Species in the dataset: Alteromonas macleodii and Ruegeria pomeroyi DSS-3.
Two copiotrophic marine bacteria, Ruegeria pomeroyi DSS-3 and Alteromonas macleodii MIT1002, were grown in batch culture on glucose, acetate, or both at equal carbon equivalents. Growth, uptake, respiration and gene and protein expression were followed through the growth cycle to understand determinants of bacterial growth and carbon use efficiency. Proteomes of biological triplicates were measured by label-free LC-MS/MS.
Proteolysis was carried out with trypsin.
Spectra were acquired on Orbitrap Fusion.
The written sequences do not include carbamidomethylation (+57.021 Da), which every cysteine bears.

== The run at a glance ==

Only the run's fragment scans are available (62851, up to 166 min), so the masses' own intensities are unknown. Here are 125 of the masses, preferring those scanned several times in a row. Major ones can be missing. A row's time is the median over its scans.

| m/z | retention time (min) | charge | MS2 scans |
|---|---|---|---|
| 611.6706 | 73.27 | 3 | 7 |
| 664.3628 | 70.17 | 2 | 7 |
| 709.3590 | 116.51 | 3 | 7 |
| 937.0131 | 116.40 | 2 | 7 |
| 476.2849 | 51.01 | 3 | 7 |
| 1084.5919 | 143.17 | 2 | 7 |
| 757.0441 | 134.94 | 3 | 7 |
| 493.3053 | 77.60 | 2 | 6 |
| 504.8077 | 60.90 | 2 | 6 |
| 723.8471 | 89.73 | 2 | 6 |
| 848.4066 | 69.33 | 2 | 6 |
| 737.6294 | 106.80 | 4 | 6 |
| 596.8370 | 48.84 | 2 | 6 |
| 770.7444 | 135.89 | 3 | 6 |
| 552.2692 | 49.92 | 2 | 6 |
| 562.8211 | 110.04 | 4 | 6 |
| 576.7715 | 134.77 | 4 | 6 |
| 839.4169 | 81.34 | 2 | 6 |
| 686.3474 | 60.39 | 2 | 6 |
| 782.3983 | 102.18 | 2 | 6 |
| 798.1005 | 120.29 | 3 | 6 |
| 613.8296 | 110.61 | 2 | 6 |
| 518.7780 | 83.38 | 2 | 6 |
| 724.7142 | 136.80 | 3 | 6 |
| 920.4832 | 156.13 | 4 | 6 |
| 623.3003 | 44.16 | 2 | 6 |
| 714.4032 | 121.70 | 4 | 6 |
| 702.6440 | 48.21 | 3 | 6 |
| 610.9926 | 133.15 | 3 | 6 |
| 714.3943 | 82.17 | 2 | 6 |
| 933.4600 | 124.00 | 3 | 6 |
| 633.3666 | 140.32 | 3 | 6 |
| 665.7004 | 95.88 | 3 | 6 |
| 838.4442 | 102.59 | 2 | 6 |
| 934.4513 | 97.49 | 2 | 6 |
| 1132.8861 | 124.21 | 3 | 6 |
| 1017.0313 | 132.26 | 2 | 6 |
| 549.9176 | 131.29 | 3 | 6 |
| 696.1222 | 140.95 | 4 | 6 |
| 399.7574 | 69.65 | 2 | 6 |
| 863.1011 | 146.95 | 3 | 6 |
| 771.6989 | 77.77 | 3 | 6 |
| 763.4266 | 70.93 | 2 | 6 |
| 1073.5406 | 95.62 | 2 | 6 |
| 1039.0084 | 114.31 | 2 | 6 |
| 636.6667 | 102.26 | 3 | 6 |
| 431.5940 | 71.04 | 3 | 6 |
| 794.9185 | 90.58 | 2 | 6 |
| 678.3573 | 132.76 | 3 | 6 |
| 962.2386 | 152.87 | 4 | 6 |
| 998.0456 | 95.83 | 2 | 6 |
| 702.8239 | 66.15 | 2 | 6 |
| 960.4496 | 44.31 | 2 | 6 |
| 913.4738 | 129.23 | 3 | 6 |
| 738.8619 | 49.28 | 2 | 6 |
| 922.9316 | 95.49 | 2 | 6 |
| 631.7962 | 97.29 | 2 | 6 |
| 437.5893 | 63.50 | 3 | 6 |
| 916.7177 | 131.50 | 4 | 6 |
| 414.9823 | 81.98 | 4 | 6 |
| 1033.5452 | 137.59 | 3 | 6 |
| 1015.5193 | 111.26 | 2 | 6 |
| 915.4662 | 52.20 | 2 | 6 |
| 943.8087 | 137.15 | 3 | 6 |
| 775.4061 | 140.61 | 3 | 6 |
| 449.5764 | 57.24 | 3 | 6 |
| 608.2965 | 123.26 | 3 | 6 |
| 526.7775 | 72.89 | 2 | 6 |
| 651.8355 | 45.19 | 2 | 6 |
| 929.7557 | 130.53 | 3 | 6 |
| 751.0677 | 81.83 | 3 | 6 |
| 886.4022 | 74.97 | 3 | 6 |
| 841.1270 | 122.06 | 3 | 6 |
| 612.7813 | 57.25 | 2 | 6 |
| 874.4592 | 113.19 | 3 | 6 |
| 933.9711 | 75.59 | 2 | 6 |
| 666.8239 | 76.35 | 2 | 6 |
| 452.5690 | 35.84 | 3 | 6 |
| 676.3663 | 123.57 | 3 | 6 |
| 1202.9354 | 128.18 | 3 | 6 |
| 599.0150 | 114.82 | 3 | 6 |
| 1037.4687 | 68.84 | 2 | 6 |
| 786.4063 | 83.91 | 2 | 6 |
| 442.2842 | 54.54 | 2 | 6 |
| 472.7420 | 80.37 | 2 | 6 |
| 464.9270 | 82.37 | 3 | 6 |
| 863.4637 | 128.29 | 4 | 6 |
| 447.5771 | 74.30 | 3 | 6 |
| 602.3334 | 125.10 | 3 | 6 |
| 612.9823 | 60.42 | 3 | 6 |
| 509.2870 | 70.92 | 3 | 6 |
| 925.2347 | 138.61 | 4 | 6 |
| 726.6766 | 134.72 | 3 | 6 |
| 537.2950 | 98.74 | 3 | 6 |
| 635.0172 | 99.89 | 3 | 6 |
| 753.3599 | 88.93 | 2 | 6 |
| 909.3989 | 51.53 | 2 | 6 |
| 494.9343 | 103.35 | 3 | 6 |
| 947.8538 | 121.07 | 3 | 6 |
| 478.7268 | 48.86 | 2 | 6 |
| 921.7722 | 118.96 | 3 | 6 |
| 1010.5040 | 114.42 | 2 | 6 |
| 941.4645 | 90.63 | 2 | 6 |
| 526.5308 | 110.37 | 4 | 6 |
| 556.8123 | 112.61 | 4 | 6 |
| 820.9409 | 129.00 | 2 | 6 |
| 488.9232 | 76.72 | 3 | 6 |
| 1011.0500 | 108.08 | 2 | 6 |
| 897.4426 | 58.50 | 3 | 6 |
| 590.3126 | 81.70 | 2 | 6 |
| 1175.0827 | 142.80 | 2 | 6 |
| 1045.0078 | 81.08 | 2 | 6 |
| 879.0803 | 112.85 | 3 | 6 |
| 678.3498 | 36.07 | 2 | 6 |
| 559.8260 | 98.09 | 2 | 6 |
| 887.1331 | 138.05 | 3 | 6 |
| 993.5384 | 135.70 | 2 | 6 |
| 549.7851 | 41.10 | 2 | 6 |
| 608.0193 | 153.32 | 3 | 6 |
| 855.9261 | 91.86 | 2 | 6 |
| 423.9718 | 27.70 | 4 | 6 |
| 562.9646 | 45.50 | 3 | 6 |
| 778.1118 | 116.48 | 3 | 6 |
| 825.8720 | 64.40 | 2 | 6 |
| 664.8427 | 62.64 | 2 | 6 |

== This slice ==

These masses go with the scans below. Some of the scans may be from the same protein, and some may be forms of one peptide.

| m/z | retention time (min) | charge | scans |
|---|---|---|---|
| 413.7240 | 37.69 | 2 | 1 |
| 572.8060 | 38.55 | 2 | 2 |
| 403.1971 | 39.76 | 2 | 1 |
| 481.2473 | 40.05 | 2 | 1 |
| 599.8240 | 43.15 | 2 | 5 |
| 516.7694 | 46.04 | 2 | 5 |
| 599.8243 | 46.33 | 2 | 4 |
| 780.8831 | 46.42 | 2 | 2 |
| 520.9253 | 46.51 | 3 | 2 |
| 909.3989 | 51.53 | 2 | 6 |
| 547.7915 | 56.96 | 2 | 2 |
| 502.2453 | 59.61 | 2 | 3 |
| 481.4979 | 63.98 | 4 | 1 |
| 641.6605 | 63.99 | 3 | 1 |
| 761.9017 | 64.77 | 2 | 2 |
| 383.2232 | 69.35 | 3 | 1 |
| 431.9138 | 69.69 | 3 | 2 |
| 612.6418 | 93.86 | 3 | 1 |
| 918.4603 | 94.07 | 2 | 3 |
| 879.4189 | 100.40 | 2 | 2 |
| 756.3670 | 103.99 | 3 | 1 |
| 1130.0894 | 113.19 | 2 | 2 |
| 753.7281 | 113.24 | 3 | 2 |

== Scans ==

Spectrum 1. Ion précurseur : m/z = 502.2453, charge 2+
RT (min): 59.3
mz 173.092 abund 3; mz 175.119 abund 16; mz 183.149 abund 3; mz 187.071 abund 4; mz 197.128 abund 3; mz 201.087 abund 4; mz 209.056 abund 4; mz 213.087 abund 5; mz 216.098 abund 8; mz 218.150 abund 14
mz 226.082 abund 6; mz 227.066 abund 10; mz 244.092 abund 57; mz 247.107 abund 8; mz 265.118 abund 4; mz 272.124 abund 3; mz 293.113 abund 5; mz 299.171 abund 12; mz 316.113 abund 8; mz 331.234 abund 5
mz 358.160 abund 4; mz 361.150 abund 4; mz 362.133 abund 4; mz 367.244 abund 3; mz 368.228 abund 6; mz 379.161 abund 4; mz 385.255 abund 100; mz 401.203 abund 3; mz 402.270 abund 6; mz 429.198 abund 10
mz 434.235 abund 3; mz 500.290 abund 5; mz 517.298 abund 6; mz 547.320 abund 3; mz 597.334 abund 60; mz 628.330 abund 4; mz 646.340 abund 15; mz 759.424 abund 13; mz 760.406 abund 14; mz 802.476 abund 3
Assigned peaks:
y1	175.119
y3	385.255
y5	597.334
y5^2+	299.171
b3	244.092
y3-H2O	367.244
y3-NH3	368.228
b3-H2O	226.082
a3	216.098
internal GE	187.071
internal PD	213.087
internal EY-CO	265.118
internal EY	293.113
Plausible peptides:
1) GGEYPDPIR (confidence 0.99)
Protein: Pyridoxine 5'-phosphate synthase (pdxJ, Q3V7J3)
Likely interfering peptide: DQIEDAIAK (2+, m/z 501.76): y2 218.150, y3 331.234, y4 402.270, y5 517.298, y6 646.340, y7 759.424

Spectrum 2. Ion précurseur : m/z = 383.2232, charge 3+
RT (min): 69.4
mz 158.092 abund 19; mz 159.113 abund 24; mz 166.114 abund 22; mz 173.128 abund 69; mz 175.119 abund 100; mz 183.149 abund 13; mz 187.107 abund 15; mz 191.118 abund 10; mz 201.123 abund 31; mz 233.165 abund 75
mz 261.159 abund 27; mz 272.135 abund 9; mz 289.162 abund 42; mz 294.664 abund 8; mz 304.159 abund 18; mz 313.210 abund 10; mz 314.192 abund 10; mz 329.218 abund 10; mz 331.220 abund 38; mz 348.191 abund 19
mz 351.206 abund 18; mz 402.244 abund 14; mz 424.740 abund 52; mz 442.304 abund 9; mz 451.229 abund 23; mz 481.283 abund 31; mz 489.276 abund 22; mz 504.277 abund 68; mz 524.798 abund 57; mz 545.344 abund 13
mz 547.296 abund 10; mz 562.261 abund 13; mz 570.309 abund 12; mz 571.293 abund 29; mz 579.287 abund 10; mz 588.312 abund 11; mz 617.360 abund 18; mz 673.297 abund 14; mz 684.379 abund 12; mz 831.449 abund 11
Assigned peaks:
y1	175.119
y2	331.220
y2^2+	166.114
y5^2+	294.664
y6^2+	351.206
y7^2+	424.740
y8^2+	481.283
y9^2+	524.798
b2	187.107
y1-NH3	158.092
y2-H2O	313.210
y2-NH3	314.192
y5-H2O	570.309
y5-NH3	571.293
y6-NH3	684.379
y7-NH3	831.449
a2	159.113
internal SI-CO	173.128
internal SI	201.123
internal IF-CO	233.165
internal IF	261.159
internal DR	272.135
internal SIF	348.191
Plausible peptides:
1) VSIFIAADRR (confidence 0.99)
Protein: Pyridoxine 5'-phosphate synthase (pdxJ, Q3V7J3)
Likely interfering peptide: KTVLEQFER (3+, m/z 383.88): y2 304.159, b3 329.218, b4 442.304, y3 451.229, y4 579.287

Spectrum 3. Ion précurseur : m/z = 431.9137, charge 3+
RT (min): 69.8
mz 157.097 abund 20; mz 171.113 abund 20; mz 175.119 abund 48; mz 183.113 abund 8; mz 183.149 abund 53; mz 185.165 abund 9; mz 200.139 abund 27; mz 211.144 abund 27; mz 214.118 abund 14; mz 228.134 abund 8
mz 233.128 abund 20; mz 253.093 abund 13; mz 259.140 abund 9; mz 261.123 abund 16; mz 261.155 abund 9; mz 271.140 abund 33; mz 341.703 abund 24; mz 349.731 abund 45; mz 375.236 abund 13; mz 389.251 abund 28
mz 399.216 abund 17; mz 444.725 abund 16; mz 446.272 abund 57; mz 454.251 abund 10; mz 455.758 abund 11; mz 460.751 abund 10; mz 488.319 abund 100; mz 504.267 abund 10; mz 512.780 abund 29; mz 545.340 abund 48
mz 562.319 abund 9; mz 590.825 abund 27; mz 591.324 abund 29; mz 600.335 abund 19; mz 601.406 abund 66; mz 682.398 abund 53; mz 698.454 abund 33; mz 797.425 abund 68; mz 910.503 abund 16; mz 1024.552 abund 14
Assigned peaks:
y1	175.119
y3	375.236
y4	446.272
y5	545.340
y6	682.398
y6^2+	341.703
y7	797.425
y7^2+	399.216
y8	910.503
y8^2+	455.758
y9	1024.552
y9^2+	512.780
y10^2+	562.319
y11^2+	590.825
b2	171.113
y9-NH3^2+	504.267
internal GV	157.097
internal NI-CO	200.139
internal VN	214.118
internal NI	228.134
internal DH	253.093
internal GVN	271.140
y11^2+ M+1	591.324
Plausible peptides:
1) LGVNIDHVATVR (confidence 0.99)
Protein: Pyridoxine 5'-phosphate synthase (pdxJ, Q3V7J3)

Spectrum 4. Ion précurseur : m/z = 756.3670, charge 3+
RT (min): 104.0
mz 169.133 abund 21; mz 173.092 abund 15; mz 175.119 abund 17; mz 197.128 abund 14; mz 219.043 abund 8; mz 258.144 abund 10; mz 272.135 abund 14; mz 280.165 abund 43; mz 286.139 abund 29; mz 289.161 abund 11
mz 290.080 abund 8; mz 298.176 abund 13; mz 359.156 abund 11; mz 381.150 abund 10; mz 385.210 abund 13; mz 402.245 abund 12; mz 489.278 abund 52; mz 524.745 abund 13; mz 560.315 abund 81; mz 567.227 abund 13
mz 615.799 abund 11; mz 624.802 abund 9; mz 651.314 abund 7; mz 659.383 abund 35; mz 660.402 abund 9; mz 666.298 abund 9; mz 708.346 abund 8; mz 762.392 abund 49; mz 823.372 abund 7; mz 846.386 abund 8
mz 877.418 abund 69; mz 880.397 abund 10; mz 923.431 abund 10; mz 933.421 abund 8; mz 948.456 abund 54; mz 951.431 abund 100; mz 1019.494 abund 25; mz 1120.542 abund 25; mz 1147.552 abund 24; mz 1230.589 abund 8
Assigned peaks:
y1	175.119
y2	289.161
y3	402.245
b8^2+	524.745
b16^2+	933.421
y2-NH3	272.135
b14-H2O^2+	823.372
Plausible peptides:
1) NRRIFDMDGNDVTETTLNR (confidence 0.60)
Protein: a variant or close relative of Uncharacterized protein (SPO1272, Q5LTY8), if the peptide is right

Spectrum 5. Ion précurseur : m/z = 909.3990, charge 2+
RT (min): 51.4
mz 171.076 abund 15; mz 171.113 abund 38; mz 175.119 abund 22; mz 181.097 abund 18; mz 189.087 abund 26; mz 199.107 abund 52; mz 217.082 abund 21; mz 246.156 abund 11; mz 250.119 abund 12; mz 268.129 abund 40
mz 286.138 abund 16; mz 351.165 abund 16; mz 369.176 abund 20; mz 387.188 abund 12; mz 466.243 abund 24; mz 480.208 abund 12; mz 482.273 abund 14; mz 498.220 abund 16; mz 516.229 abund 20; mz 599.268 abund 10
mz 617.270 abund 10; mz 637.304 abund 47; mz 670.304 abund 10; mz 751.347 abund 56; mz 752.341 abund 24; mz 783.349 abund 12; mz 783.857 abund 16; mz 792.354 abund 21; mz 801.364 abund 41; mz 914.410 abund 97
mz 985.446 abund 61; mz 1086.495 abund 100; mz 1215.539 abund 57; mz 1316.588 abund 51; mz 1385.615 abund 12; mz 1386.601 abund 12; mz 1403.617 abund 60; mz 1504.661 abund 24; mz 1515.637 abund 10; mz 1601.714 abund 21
Assigned peaks:
y1	175.119
y2	246.156
y4	466.243
y6	637.304
y7	751.347
y8	914.410
y9	985.446
y10	1086.495
y11	1215.539
y12	1316.588
y13	1403.617
y14	1504.661
y15	1601.714
y15^2+	801.364
b2	217.082
y11-H2O^2+	599.268
y13-H2O	1385.615
y13-NH3	1386.601
y15-H2O^2+	792.354
a2	189.087
a3	286.138
internal PT-CO	171.113
internal PT-H2O	181.097
internal PT	199.107
internal PTST	387.188
internal PTSTE	516.229
Plausible peptides:
1) SEPTSTETAYNGNGYAR (confidence 0.99)
Protein: Uncharacterized protein (SPO1272, Q5LTY8)

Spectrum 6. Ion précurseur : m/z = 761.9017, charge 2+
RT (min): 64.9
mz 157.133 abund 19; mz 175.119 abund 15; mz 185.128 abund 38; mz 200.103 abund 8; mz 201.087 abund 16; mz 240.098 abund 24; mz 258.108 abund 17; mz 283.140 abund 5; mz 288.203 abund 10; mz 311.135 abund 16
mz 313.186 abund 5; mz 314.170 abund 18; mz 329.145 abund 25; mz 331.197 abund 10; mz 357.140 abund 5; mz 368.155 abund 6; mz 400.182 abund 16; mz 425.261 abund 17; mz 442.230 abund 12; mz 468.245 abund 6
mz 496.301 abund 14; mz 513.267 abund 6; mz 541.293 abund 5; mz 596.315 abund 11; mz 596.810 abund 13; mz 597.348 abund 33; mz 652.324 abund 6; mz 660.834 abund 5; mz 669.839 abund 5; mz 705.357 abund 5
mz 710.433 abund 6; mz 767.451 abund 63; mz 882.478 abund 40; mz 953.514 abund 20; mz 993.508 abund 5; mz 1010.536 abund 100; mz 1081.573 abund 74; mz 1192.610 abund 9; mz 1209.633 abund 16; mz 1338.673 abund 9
Assigned peaks:
y1	175.119
y2	288.203
y3	425.261
y4	496.301
y5	597.348
y6	710.433
y7	767.451
y8	882.478
y9	953.514
y10	1010.536
y11	1081.573
y11^2+	541.293
y12	1209.633
y13	1338.673
y13^2+	669.839
y14^2+	705.357
b2	185.128
b3	314.170
b4	442.230
b5	513.267
y10-NH3	993.508
y12-NH3	1192.610
y12-H2O^2+	596.315
y12-NH3^2+	596.810
y13-H2O^2+	660.834
a2	157.133
internal QA	200.103
internal AE	201.087
internal EQ-H2O	240.098
internal EQ	258.108
internal AEQ-H2O	311.135
internal AEQ	329.145
internal AEQA	400.182
Plausible peptides:
1) IAEQAGADGITAHLR (confidence 0.65)
2) LAEQAGADGITAHLR (confidence 0.35)
Protein: Pyridoxine 5'-phosphate synthase (pdxJ, Q3V7J3)

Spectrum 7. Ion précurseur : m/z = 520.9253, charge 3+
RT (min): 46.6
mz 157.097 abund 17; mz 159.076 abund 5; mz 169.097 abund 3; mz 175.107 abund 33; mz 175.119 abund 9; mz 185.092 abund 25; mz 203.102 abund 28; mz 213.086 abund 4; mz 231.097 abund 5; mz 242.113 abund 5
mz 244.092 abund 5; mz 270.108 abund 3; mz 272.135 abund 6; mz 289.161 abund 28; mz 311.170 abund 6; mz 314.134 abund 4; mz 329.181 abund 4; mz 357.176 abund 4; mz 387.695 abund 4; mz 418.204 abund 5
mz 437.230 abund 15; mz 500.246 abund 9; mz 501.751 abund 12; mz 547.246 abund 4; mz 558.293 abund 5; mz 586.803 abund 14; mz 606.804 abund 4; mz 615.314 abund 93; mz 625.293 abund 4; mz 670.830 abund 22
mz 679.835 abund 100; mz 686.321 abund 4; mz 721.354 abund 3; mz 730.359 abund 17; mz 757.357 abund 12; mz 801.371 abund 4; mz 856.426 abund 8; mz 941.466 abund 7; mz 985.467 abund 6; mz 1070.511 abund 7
Assigned peaks:
y1	175.119
y2	289.161
y3	418.204
y4	547.246
y6^2+	387.695
y7^2+	437.230
y8^2+	501.751
y9^2+	558.293
y10^2+	586.803
y11^2+	615.314
y12^2+	679.835
y13^2+	730.359
b2	203.102
y2-NH3	272.135
y5-NH3	686.321
y6-NH3	757.357
y7-NH3	856.426
y8-NH3	985.467
y11-NH3^2+	606.804
y12-H2O^2+	670.830
y13-H2O^2+	721.354
b2-H2O	185.092
b3-H2O	314.134
a2	175.107
internal TE-H2O	213.086
internal TE	231.097
internal EN	244.092
internal EGGL	357.176
Plausible peptides:
1) TTEGGLEVAREENR (confidence 0.99)
Protein: Pyridoxine 5'-phosphate synthase (pdxJ, Q3V7J3)

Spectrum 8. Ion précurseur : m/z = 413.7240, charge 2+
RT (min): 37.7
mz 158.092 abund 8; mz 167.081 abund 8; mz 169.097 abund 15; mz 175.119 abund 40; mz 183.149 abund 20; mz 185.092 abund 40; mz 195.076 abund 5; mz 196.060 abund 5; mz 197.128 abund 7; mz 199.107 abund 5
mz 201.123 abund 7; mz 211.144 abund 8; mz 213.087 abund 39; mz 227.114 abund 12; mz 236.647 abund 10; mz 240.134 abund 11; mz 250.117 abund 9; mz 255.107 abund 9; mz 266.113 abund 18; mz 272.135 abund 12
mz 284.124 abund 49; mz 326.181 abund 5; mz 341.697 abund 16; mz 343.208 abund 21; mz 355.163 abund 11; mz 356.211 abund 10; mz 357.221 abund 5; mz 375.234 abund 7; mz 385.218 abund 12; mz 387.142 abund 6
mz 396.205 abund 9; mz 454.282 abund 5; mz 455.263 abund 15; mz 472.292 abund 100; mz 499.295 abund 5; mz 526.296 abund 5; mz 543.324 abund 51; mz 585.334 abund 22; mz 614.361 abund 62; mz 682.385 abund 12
Assigned peaks:
y1	175.119
y3	375.234
y4	472.292
y4^2+	236.647
y5	543.324
y6	614.361
y7^2+	356.211
b2	213.087
b3	284.124
b4	355.163
y1-NH3	158.092
y3-H2O	357.221
y4-NH3	455.263
y5-NH3	526.296
b2-H2O	195.076
b3-H2O	266.113
a2	185.092
internal PA	169.097
internal PT	199.107
internal TV	201.123
internal PAA	240.134
Plausible peptides:
1) DPAAPTVR (confidence 0.99)
Protein: Uncharacterized protein (SPO1272, Q5LTY8)

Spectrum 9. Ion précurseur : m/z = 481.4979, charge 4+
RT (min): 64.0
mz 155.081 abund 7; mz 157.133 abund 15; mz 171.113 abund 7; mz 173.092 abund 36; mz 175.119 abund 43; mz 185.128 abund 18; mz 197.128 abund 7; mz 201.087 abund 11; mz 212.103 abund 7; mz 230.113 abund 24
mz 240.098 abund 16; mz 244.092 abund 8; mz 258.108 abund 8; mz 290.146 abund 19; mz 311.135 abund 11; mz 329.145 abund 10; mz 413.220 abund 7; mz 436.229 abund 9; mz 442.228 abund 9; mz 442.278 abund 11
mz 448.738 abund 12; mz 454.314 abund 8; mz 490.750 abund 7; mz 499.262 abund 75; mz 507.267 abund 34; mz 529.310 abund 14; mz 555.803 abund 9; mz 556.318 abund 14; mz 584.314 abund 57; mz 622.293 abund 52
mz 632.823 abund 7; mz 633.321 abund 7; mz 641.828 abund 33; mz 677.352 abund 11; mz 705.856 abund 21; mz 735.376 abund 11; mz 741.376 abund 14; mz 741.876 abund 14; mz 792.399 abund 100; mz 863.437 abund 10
Assigned peaks:
y1	175.119
y2	290.146
y6^2+	413.220
y7^2+	448.738
y8^2+	499.262
y9^2+	555.803
y10^2+	584.314
y11^2+	641.828
y12^2+	677.352
y13^2+	705.856
y14^2+	741.376
b2	185.128
b4	442.228
y8-NH3^2+	490.750
y11-H2O^2+	632.823
y11-NH3^2+	633.321
a2	157.133
internal TA-H2O	155.081
internal GI	171.113
internal TA	173.092
internal AE	201.087
internal EQ-CO	230.113
internal EQ-H2O	240.098
internal GAD	244.092
internal EQ	258.108
internal AEQ-H2O	311.135
internal AEQ	329.145
y14^2+ M+1	741.876
Plausible peptides:
1) IAEQAGADGITAHLREDR (confidence 0.65)
2) LAEQAGADGITAHLREDR (confidence 0.35)
Protein: Pyridoxine 5'-phosphate synthase (pdxJ, Q3V7J3)

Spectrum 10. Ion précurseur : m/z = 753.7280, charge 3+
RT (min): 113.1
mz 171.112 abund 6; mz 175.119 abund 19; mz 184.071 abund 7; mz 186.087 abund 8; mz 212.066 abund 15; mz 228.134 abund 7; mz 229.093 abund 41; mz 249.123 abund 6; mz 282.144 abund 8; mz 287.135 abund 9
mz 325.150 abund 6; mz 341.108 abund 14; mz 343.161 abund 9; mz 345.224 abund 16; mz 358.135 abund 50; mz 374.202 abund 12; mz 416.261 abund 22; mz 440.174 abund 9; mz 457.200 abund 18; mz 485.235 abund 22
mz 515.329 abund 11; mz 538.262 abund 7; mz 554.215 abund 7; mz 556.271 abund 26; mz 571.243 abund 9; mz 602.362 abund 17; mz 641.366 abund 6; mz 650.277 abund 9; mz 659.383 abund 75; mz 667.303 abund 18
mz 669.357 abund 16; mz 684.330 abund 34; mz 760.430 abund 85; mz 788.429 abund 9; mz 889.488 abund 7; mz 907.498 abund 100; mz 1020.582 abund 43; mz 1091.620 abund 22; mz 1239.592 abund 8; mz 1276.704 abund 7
Assigned peaks:
y1	175.119
y3	345.224
y4	416.261
y5	515.329
y6	602.362
y7	659.383
y8	760.430
y9	907.498
y10	1020.582
y11	1091.620
y13	1276.704
y16^2+	788.429
b2	229.093
b3	358.135
b4	457.200
b5	571.243
b6	684.330
b12	1239.592
y7-H2O	641.366
y9-H2O	889.488
b2-NH3	212.066
b3-NH3	341.108
b4-NH3	440.174
b5-NH3	554.215
b6-NH3	667.303
internal VA	171.112
internal GQ	186.087
internal NL	228.134
internal FT	249.123
internal TGQ	287.135
internal NEV-H2O	325.150
internal NEV	343.161
internal PTTGQ	485.235
internal PTTGQA	556.271
Plausible peptides:
1) NNEVNLPTTGQALFTGSVAGLR (confidence 0.99)
Protein: Uncharacterized protein (SPO1272, Q5LTY8)

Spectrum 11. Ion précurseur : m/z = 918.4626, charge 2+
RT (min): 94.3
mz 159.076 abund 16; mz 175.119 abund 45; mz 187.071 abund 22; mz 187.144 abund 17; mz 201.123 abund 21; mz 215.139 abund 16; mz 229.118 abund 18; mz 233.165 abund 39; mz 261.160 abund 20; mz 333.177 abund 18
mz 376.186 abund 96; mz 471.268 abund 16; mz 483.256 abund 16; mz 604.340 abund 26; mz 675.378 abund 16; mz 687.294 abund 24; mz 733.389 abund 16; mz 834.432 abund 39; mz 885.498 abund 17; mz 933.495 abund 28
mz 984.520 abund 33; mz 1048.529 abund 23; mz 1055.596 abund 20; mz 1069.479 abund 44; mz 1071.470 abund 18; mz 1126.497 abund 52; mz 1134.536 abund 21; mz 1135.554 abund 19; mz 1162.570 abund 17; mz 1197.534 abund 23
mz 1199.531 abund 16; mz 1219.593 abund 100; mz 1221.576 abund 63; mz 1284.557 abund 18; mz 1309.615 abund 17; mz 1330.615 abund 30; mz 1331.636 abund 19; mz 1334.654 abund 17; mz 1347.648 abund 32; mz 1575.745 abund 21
Assigned peaks:
y1	175.119
y5	604.340
y6	733.389
y7	834.432
y8	933.495
y9	1048.529
y10	1162.570
y11	1219.593
y12	1347.648
b2	261.160
b3	376.186
y12-NH3	1330.615
a2	233.165
internal TL-CO	187.144
internal VT	201.123
internal TL	215.139
internal DL	229.118
Plausible peptides:
1) IFDLQGNDVTETTLNR (confidence 0.99)
Protein: Uncharacterized protein (SPO1272, Q5LTY8)
Likely interfering peptide: GEFTDSAGPGIDMYSMR (2+, m/z 917.39): b2 187.071, y5 687.294, y9 1069.479, y10 1126.497, y11 1197.534

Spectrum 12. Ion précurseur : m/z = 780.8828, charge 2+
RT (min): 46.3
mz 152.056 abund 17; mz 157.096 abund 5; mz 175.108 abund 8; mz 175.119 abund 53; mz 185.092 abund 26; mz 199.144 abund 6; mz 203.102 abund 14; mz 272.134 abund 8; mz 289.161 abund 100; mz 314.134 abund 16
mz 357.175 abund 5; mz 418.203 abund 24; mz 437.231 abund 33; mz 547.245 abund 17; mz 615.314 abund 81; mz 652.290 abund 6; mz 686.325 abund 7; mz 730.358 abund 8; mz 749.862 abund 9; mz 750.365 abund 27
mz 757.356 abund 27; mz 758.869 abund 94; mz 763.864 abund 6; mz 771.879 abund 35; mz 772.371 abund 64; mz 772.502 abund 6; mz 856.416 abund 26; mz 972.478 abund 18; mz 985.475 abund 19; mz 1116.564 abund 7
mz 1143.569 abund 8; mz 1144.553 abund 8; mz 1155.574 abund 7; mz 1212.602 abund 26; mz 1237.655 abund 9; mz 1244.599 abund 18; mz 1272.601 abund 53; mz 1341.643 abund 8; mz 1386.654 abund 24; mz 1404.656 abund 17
Same neutral mass as scan 7, at another charge and at about the same time. Recurring here: that scan's b2, y1, y2, y3, y4, y7^2+, y11^2+ and y13^2+.
Assigned peaks:
y1	175.119
y2	289.161
y3	418.203
y4	547.245
y7^2+	437.231
y11^2+	615.314
y13^2+	730.358
b2	203.102
b11	1143.569
b12	1272.601
b13	1386.654
y2-NH3	272.134
y5-NH3	686.325
y6-NH3	757.356
y8-NH3	985.475
y10-NH3	1155.574
y11-NH3	1212.602
y12-NH3	1341.643
b2-H2O	185.092
b3-H2O	314.134
a2	175.108
parent-H2O^2+	771.879
parent-NH3^2+	772.371
internal EGGL	357.175
Plausible peptides:
1) TTEGGLEVAREENR (confidence 0.99)
Protein: Pyridoxine 5'-phosphate synthase (pdxJ, Q3V7J3)

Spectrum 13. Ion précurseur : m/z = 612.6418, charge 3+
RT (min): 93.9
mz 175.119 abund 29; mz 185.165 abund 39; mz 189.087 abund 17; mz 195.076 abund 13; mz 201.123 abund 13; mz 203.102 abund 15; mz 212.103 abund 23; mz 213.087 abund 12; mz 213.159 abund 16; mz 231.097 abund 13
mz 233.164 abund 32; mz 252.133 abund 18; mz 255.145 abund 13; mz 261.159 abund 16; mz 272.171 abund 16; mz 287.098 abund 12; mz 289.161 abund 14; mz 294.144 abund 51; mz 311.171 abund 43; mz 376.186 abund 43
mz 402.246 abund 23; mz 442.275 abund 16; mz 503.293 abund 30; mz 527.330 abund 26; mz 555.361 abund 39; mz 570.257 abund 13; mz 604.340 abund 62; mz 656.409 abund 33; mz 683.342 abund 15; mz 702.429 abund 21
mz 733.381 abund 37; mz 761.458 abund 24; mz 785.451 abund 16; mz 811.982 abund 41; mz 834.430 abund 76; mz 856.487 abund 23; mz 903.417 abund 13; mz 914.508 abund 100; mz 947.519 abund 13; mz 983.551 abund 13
Same neutral mass as scan 11, in a different charge state and at about the same time. Shared peaks include scan 11's b2, b3, y1, y5, y6 and y7.
Assigned peaks:
y1	175.119
y2	289.161
y3	402.246
y4	503.293
y5	604.340
y6	733.381
y7	834.430
b2	261.159
b3	376.186
b8	903.417
a2	233.164
internal GND	287.098
Plausible peptides:
1) IFDLQGNDVTETTLNR (confidence 0.99)
Protein: Uncharacterized protein (SPO1272, Q5LTY8)
Likely interfering peptide: NPVPDFIPVAR (2+, m/z 612.84): b2 212.103, b3 311.171, y4 442.275, y5 555.361, y6 702.429, y8 914.508

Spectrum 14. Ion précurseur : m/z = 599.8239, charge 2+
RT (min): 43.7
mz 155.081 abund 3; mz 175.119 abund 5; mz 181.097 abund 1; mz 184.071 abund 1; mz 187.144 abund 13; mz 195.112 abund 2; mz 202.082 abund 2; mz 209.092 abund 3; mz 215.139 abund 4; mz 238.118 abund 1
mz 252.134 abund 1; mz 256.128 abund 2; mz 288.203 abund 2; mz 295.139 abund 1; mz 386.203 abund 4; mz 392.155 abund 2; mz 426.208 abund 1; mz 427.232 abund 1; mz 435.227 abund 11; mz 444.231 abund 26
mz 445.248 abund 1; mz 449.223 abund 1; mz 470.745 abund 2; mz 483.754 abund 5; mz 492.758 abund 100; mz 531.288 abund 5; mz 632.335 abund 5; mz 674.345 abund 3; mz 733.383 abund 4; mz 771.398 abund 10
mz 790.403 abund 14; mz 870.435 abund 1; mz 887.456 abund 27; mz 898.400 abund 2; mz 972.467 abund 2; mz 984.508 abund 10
Assigned peaks:
y1	175.119
y5	531.288
y6	632.335
y7	733.383
y8	790.403
y9	887.456
y9^2+	444.231
y10	984.508
y10^2+	492.758
b2	215.139
y4-NH3	427.232
y9-NH3	870.435
y9-H2O^2+	435.227
y10-H2O^2+	483.754
a2	187.144
internal PG	155.081
internal PP	195.112
internal PGT-H2O	238.118
internal PPG	252.134
internal PGT	256.128
Plausible peptides:
1) TLPPGTTSPTAR (confidence 0.99)
Protein: Uncharacterized protein (SPO1272, Q5LTY8)

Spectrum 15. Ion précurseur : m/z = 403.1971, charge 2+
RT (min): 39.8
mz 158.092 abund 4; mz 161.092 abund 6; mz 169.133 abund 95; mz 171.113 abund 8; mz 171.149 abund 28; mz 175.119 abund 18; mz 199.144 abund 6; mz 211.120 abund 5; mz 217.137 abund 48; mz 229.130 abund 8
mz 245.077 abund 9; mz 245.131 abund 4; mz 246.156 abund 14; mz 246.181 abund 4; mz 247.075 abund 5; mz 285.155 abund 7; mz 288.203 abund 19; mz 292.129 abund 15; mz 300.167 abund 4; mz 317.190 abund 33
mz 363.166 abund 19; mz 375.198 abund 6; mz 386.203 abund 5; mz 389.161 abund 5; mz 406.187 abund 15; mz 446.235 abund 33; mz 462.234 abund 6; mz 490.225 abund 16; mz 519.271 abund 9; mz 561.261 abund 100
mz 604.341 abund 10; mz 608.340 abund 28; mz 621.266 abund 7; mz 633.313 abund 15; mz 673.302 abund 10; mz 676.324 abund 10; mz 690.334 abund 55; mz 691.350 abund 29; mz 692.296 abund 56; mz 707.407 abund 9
Assigned peaks:
y2	246.156
y3	317.190
y4	446.235
y5	561.261
y6	692.296
b2	245.131
y2-NH3	229.130
y3-NH3	300.167
a2	217.137
Plausible peptides:
1) LMDEARA (confidence 0.90)
Protein: Pyridoxine 5'-phosphate synthase (pdxJ, Q3V7J3)

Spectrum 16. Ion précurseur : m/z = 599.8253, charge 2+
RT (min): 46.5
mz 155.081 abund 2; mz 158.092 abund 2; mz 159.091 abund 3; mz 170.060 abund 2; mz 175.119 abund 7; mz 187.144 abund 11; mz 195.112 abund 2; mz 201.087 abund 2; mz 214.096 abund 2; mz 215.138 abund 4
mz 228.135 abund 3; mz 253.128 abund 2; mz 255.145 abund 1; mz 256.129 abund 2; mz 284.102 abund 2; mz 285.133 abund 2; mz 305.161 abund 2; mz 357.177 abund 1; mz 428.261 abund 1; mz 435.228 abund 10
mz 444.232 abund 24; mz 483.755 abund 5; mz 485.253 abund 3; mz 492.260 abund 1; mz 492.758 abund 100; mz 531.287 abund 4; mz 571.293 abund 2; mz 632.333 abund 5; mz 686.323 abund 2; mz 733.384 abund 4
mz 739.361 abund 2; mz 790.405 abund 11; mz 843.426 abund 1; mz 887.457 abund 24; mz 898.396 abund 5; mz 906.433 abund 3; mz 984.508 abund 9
The same precursor as scan 14, but 3 min later. The peaks in common include that scan's y5, y6, y7, y8, y9, y9^2+, y10 and y10^2+.
Assigned peaks:
y1	175.119
y5	531.287
y6	632.333
y7	733.384
y8	790.405
y9	887.457
y9^2+	444.232
y10	984.508
y10^2+	492.758
b2	215.138
y1-NH3	158.092
y9-H2O^2+	435.228
y10-H2O^2+	483.755
a2	187.144
internal PG	155.081
internal PP	195.112
internal PGT	256.129
internal PGTT	357.177
Plausible peptides:
1) TLPPGTTSPTAR (confidence 0.99)
Protein: Uncharacterized protein (SPO1272, Q5LTY8)

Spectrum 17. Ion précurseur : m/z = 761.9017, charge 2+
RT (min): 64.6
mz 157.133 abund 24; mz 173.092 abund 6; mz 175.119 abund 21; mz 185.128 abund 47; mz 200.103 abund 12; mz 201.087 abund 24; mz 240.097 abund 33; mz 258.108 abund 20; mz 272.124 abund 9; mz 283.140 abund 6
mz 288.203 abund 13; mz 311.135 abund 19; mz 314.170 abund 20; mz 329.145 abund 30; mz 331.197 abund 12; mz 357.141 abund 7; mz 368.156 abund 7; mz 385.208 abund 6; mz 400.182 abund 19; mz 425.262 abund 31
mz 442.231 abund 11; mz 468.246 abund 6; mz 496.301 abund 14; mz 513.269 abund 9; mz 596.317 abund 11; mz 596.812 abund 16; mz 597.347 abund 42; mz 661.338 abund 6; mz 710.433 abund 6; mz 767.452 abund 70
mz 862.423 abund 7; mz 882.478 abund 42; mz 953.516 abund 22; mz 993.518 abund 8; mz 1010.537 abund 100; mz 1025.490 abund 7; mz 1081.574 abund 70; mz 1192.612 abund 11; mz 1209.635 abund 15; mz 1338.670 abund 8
Assigned peaks:
y1	175.119
y2	288.203
y3	425.262
y4	496.301
y5	597.347
y6	710.433
y7	767.452
y8	882.478
y9	953.516
y10	1010.537
y11	1081.574
y12	1209.635
y13	1338.670
b2	185.128
b3	314.170
b4	442.231
b5	513.269
y10-NH3	993.518
y12-NH3	1192.612
y12-H2O^2+	596.317
y12-NH3^2+	596.812
a2	157.133
internal TA	173.092
internal QA	200.103
internal AE	201.087
internal EQ-H2O	240.097
internal EQ	258.108
internal AEQ-H2O	311.135
internal AEQ	329.145
internal AEQA	400.182
Plausible peptides:
1) IAEQAGADGITAHLR (confidence 0.65)
2) LAEQAGADGITAHLR (confidence 0.35)
Protein: Pyridoxine 5'-phosphate synthase (pdxJ, Q3V7J3)

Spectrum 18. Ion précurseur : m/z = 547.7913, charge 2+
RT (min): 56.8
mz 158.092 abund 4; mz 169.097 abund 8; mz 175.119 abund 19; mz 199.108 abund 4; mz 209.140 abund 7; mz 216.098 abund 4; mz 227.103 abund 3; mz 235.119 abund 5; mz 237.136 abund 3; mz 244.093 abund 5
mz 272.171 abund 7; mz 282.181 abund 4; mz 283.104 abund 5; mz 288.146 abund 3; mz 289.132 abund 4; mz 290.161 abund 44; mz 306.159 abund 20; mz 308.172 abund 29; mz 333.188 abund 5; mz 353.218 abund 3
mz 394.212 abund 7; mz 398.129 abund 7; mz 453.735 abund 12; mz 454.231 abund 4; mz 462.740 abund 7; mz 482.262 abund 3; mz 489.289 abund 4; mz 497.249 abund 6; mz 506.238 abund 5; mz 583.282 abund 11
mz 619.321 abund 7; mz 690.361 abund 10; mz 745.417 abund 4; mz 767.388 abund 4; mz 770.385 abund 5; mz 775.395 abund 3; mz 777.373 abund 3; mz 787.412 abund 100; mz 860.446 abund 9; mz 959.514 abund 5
Assigned peaks:
y1	175.119
y2	306.159
y4	506.238
y5	619.321
y6	690.361
y7	787.412
y7^2+	394.212
y8^2+	462.740
b3	308.172
y1-NH3	158.092
y2-NH3	289.132
y7-NH3	770.385
y8-H2O^2+	453.735
y8-NH3^2+	454.231
b3-H2O	290.161
internal PA	169.097
internal HP	235.119
internal PAI	282.181
internal PAIA	353.218
internal PAIAE	482.262
Plausible peptides:
1) GLHPAIAEMR (confidence 0.99)
Protein: Pyridoxine 5'-phosphate synthase (pdxJ, Q3V7J3)

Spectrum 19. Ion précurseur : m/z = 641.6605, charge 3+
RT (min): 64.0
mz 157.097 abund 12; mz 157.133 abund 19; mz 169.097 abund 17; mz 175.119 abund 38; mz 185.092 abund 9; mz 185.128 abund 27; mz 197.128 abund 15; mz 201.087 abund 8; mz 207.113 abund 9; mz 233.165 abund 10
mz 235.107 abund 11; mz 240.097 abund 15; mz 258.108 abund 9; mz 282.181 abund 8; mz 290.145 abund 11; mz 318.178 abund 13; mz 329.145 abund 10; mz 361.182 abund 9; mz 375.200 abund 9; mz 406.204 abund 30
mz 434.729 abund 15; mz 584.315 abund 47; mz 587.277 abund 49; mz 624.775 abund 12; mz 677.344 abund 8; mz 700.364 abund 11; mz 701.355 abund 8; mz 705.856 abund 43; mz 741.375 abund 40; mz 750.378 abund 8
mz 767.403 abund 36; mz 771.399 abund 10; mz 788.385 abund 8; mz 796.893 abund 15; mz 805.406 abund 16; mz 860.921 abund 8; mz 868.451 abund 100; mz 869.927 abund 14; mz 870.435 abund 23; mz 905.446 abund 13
Assigned peaks:
y1	175.119
y2	290.145
y10^2+	584.315
y12^2+	677.344
y13^2+	705.856
y14^2+	741.375
y15^2+	805.406
y16^2+	869.927
y17^2+	905.446
b2	185.128
y15-NH3^2+	796.893
y16-H2O^2+	860.921
a2	157.133
internal AEQ	329.145
y16^2+ M+1	870.435
Plausible peptides:
1) IAEQAGADGITAHLREDR (confidence 0.65)
2) LAEQAGADGITAHLREDR (confidence 0.35)
Protein: Pyridoxine 5'-phosphate synthase (pdxJ, Q3V7J3)

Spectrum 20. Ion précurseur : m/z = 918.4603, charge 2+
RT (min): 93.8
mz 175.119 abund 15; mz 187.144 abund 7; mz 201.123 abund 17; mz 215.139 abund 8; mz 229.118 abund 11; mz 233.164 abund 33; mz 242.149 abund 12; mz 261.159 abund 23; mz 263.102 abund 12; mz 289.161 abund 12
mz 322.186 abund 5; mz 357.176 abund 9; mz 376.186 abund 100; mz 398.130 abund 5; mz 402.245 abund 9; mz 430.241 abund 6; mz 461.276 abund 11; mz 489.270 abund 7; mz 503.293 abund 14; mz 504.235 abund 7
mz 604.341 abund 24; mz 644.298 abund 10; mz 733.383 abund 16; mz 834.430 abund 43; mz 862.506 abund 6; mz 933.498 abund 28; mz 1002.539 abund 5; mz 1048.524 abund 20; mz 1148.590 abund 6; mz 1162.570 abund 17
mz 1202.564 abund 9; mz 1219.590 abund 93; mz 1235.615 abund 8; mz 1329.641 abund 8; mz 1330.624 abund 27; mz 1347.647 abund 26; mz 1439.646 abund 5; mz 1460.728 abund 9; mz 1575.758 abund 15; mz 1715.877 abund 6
Same neutral mass as scan 13, in a different charge state and at about the same time. The peaks in common include that scan's b3, y1, y2, y3, y4, y5, y6 and y7.
Assigned peaks:
y1	175.119
y2	289.161
y3	402.245
y4	503.293
y5	604.341
y6	733.383
y7	834.430
y8	933.498
y9	1048.524
y10	1162.570
y11	1219.590
y12	1347.647
y13	1460.728
y14	1575.758
b2	261.159
b3	376.186
b4	489.270
y11-NH3	1202.564
y12-H2O	1329.641
y12-NH3	1330.624
a2	233.164
a4	461.276
internal TL-CO	187.144
internal VT	201.123
internal TL	215.139
internal DL	229.118
internal LQ	242.149
internal FD	263.102
internal DLQ	357.176
Plausible peptides:
1) IFDLQGNDVTETTLNR (confidence 0.99)
Protein: Uncharacterized protein (SPO1272, Q5LTY8)

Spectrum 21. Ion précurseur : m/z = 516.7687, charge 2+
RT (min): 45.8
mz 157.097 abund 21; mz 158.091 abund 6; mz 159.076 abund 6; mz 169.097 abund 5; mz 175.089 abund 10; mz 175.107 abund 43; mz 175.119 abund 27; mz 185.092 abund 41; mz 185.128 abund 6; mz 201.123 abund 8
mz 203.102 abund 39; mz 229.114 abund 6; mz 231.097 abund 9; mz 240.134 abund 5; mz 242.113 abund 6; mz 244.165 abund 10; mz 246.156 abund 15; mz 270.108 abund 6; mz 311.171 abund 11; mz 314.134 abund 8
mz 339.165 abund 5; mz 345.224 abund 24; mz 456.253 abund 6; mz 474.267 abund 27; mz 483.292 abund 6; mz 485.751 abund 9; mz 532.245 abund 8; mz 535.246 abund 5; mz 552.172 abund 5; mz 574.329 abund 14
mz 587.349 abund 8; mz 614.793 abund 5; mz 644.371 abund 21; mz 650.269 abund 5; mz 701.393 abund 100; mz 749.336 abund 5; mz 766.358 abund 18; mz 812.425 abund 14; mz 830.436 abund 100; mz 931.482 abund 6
Assigned peaks:
y1	175.119
y2	246.156
y3	345.224
y4	474.267
y5	587.349
y6	644.371
y7	701.393
y8	830.436
y9	931.482
b2	203.102
y1-NH3	158.091
y4-H2O	456.253
y8-H2O	812.425
b2-H2O	185.092
b3-H2O	314.134
a2	175.107
internal TE	231.097
Plausible peptides:
1) TTEGGLEVAR (confidence 0.99)
Protein: Pyridoxine 5'-phosphate synthase (pdxJ, Q3V7J3)

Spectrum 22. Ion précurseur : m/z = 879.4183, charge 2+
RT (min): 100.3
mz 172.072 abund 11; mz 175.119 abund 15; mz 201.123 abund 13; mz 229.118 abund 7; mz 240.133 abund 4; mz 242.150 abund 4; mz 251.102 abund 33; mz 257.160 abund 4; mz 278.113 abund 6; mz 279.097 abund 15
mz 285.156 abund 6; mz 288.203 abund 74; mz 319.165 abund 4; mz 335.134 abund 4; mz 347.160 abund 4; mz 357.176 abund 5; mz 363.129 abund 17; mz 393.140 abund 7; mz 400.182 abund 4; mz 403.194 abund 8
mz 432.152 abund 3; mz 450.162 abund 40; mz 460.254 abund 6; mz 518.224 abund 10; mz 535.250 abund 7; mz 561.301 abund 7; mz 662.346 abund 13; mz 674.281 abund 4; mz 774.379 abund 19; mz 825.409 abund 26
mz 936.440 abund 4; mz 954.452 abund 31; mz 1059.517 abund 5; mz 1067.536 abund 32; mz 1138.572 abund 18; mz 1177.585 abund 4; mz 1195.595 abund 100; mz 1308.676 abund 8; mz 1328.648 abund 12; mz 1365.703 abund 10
Assigned peaks:
y1	175.119
y2	288.203
y4	460.254
y5	561.301
y6	662.346
y7	825.409
y8	954.452
y9	1067.536
y10	1138.572
y11	1195.595
y12	1308.676
y13	1365.703
b2	279.097
b3	393.140
b4	450.162
y8-H2O	936.440
y11-H2O	1177.585
b4-H2O	432.152
b7-NH3	674.281
a2	251.102
internal NG	172.072
internal DI-CO	201.123
internal DI	229.118
internal IGA	242.150
internal YN	278.113
internal NGI	285.156
internal YNG	335.134
Plausible peptides:
1) DYNGIGALEYTTGDIR (confidence 0.99)
Protein: Uncharacterized protein (SPO1272, Q5LTY8)

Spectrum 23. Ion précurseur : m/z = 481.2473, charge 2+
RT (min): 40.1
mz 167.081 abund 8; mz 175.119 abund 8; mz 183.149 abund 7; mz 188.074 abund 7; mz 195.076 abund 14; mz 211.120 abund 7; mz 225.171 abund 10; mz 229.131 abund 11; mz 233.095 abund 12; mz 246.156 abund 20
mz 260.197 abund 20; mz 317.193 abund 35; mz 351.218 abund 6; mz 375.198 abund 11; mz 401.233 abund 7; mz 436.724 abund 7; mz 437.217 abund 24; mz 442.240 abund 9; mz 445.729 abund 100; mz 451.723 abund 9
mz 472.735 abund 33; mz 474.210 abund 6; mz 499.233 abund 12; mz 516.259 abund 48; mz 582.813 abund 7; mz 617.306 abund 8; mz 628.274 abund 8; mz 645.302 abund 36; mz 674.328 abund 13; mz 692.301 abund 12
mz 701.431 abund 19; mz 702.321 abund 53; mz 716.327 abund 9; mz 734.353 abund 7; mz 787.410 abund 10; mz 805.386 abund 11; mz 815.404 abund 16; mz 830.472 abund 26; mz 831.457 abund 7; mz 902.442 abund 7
Against scan 15, the neutral mass is about 156.10 Da heavier. The peaks in common include that scan's y2, y3 and y6. Moved by the same mass: that scan's b2 to 401.233 (b3 here).
Assigned peaks:
y2	246.156
y3	317.193
y6	692.301
y7	805.386
b3	401.233
b4	516.259
b5	645.302
b7^2+	436.724
y2-NH3	229.131
b4-NH3	499.233
b5-NH3	628.274
a5	617.306
parent-NH3^2+	472.735
Plausible peptides:
1) RLMDEARA (confidence 0.99)
Protein: Pyridoxine 5'-phosphate synthase (pdxJ, Q3V7J3)
Likely interfering peptide: MEGRVELK (2+, m/z 481.26): y2 260.197, b4 474.210, y6 701.431, b6 702.321, b7 815.404, y7 830.472

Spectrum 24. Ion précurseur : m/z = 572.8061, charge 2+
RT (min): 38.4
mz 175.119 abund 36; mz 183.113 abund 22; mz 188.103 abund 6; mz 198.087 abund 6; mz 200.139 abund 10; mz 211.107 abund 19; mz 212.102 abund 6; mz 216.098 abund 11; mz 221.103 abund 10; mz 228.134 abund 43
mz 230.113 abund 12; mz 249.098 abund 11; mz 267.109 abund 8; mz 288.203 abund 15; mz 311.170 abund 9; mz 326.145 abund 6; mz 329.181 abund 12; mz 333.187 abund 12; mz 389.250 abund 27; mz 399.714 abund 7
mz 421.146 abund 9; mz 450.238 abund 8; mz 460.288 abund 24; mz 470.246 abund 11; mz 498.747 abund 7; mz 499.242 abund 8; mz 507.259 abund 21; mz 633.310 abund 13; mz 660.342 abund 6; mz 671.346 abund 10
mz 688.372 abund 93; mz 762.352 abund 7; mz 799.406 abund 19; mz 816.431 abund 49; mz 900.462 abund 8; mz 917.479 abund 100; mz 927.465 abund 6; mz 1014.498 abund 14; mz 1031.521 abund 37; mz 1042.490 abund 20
Assigned peaks:
y1	175.119
y2	288.203
y3	389.250
y4	460.288
y6	688.372
y7	816.431
y8	917.479
y9	1031.521
b2	228.134
b3	329.181
y6-NH3	671.346
y7-NH3	799.406
y7-H2O^2+	399.714
y8-H2O^2+	450.238
y9-NH3	1014.498
y9-H2O^2+	507.259
b2-NH3	211.107
b3-H2O	311.170
a2	200.139
internal NT-CO	188.103
internal NT-H2O	198.087
internal TQ-H2O	212.102
internal NT	216.098
internal TQ	230.113
Plausible peptides:
1) INTQNNATLR (confidence 0.99)
Protein: Uncharacterized protein (SPO1272, Q5LTY8)
Likely interfering peptide: EHGDLSENAEYHSAR (3+, m/z 572.25): b2 267.109, y3 333.187, y4 470.246, y5 633.310, y6 762.352

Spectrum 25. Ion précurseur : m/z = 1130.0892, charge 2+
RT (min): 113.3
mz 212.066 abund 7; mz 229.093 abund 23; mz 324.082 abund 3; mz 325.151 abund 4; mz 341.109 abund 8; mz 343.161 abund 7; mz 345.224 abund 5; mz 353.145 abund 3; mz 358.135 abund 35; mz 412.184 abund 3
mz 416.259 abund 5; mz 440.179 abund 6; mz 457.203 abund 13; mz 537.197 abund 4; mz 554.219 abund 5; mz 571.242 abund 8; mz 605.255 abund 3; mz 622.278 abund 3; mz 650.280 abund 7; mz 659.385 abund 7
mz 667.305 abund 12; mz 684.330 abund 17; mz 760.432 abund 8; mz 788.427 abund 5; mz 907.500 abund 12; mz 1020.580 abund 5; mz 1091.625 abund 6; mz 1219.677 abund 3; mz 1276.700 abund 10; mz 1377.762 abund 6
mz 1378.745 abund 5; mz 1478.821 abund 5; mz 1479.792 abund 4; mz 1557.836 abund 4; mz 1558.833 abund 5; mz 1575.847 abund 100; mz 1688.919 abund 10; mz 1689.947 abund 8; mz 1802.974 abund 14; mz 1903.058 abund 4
The same neutral mass as scan 10, in a different charge state and at about the same time. Recurring here: scan 10's y4, y7, y8, y9, y10, y11, y13 and y16^2+.
Assigned peaks:
y3	345.224
y4	416.259
y7	659.385
y8	760.432
y9	907.500
y10	1020.580
y11	1091.625
y12	1219.677
y13	1276.700
y14	1377.762
y16	1575.847
y16^2+	788.427
y17	1688.919
y18	1802.974
b2	229.093
b3	358.135
b4	457.203
b5	571.242
b6	684.330
y16-H2O	1557.836
y16-NH3	1558.833
b2-NH3	212.066
b3-NH3	341.109
b4-NH3	440.179
b5-NH3	554.219
b6-NH3	667.305
internal NEV-H2O	325.151
internal NEV	343.161
Plausible peptides:
1) NNEVNLPTTGQALFTGSVAGLR (confidence 0.99)
Protein: Uncharacterized protein (SPO1272, Q5LTY8)

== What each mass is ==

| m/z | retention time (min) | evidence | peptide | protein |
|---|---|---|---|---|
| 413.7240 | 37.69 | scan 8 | DPAAPTVR | Uncharacterized protein (Q5LTY8) |
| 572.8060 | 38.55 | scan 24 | INTQNNATLR | Uncharacterized protein (Q5LTY8) |
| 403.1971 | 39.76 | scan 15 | LMDEARA | pdxJ |
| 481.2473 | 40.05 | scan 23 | RLMDEARA | pdxJ |
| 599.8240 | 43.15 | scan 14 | TLPPGTTSPTAR | Uncharacterized protein (Q5LTY8) |
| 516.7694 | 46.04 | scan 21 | TTEGGLEVAR | pdxJ |
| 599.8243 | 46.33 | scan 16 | TLPPGTTSPTAR | Uncharacterized protein (Q5LTY8) |
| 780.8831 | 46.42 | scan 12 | TTEGGLEVAREENR | pdxJ |
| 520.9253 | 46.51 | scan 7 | TTEGGLEVAREENR | pdxJ |
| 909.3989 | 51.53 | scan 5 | SEPTSTETAYNGNGYAR | Uncharacterized protein (Q5LTY8) |
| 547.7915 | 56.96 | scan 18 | GLHPAIAEMR | pdxJ |
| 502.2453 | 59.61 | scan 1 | GGEYPDPIR | pdxJ |
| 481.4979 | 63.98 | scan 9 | IAEQAGADGITAHLREDR (I or L uncertain) | pdxJ |
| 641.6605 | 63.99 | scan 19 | IAEQAGADGITAHLREDR (I or L uncertain) | pdxJ |
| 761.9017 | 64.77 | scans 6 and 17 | IAEQAGADGITAHLR (I or L uncertain) | pdxJ |
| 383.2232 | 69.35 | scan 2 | VSIFIAADRR | pdxJ |
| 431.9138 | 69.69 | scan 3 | LGVNIDHVATVR | pdxJ |
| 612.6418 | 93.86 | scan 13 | IFDLQGNDVTETTLNR | Uncharacterized protein (Q5LTY8) |
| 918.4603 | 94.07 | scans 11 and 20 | IFDLQGNDVTETTLNR | Uncharacterized protein (Q5LTY8) |
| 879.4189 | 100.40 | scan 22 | DYNGIGALEYTTGDIR | Uncharacterized protein (Q5LTY8) |
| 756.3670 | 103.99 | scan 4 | NRRIFDMDGNDVTETTLNR (uncertain) | a variant or close relative of Uncharacterized protein (Q5LTY8), if the peptide is right |
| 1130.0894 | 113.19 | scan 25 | NNEVNLPTTGQALFTGSVAGLR | Uncharacterized protein (Q5LTY8) |
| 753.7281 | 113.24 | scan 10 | NNEVNLPTTGQALFTGSVAGLR | Uncharacterized protein (Q5LTY8) |

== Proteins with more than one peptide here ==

- Scans 1, 2, 3, 6, 7, 9, 12, 15, 17, 18, 19, 21 and 23: 10 peptides of Pyridoxine 5'-phosphate synthase (pdxJ, Q3V7J3). These scans cover residues 8-19, 23-31, 35-52, 104-117, 132-141 and 231-248 of its 248 residues.
- Scans 5, 8, 10, 11, 13, 14, 16, 20, 22, 24 and 25: 7 peptides of Uncharacterized protein (SPO1272, Q5LTY8). These scans cover residues 76-87, 93-109, 203-240, 268-293 and 359-366 of its 375 residues. Scan 4 may belong here too.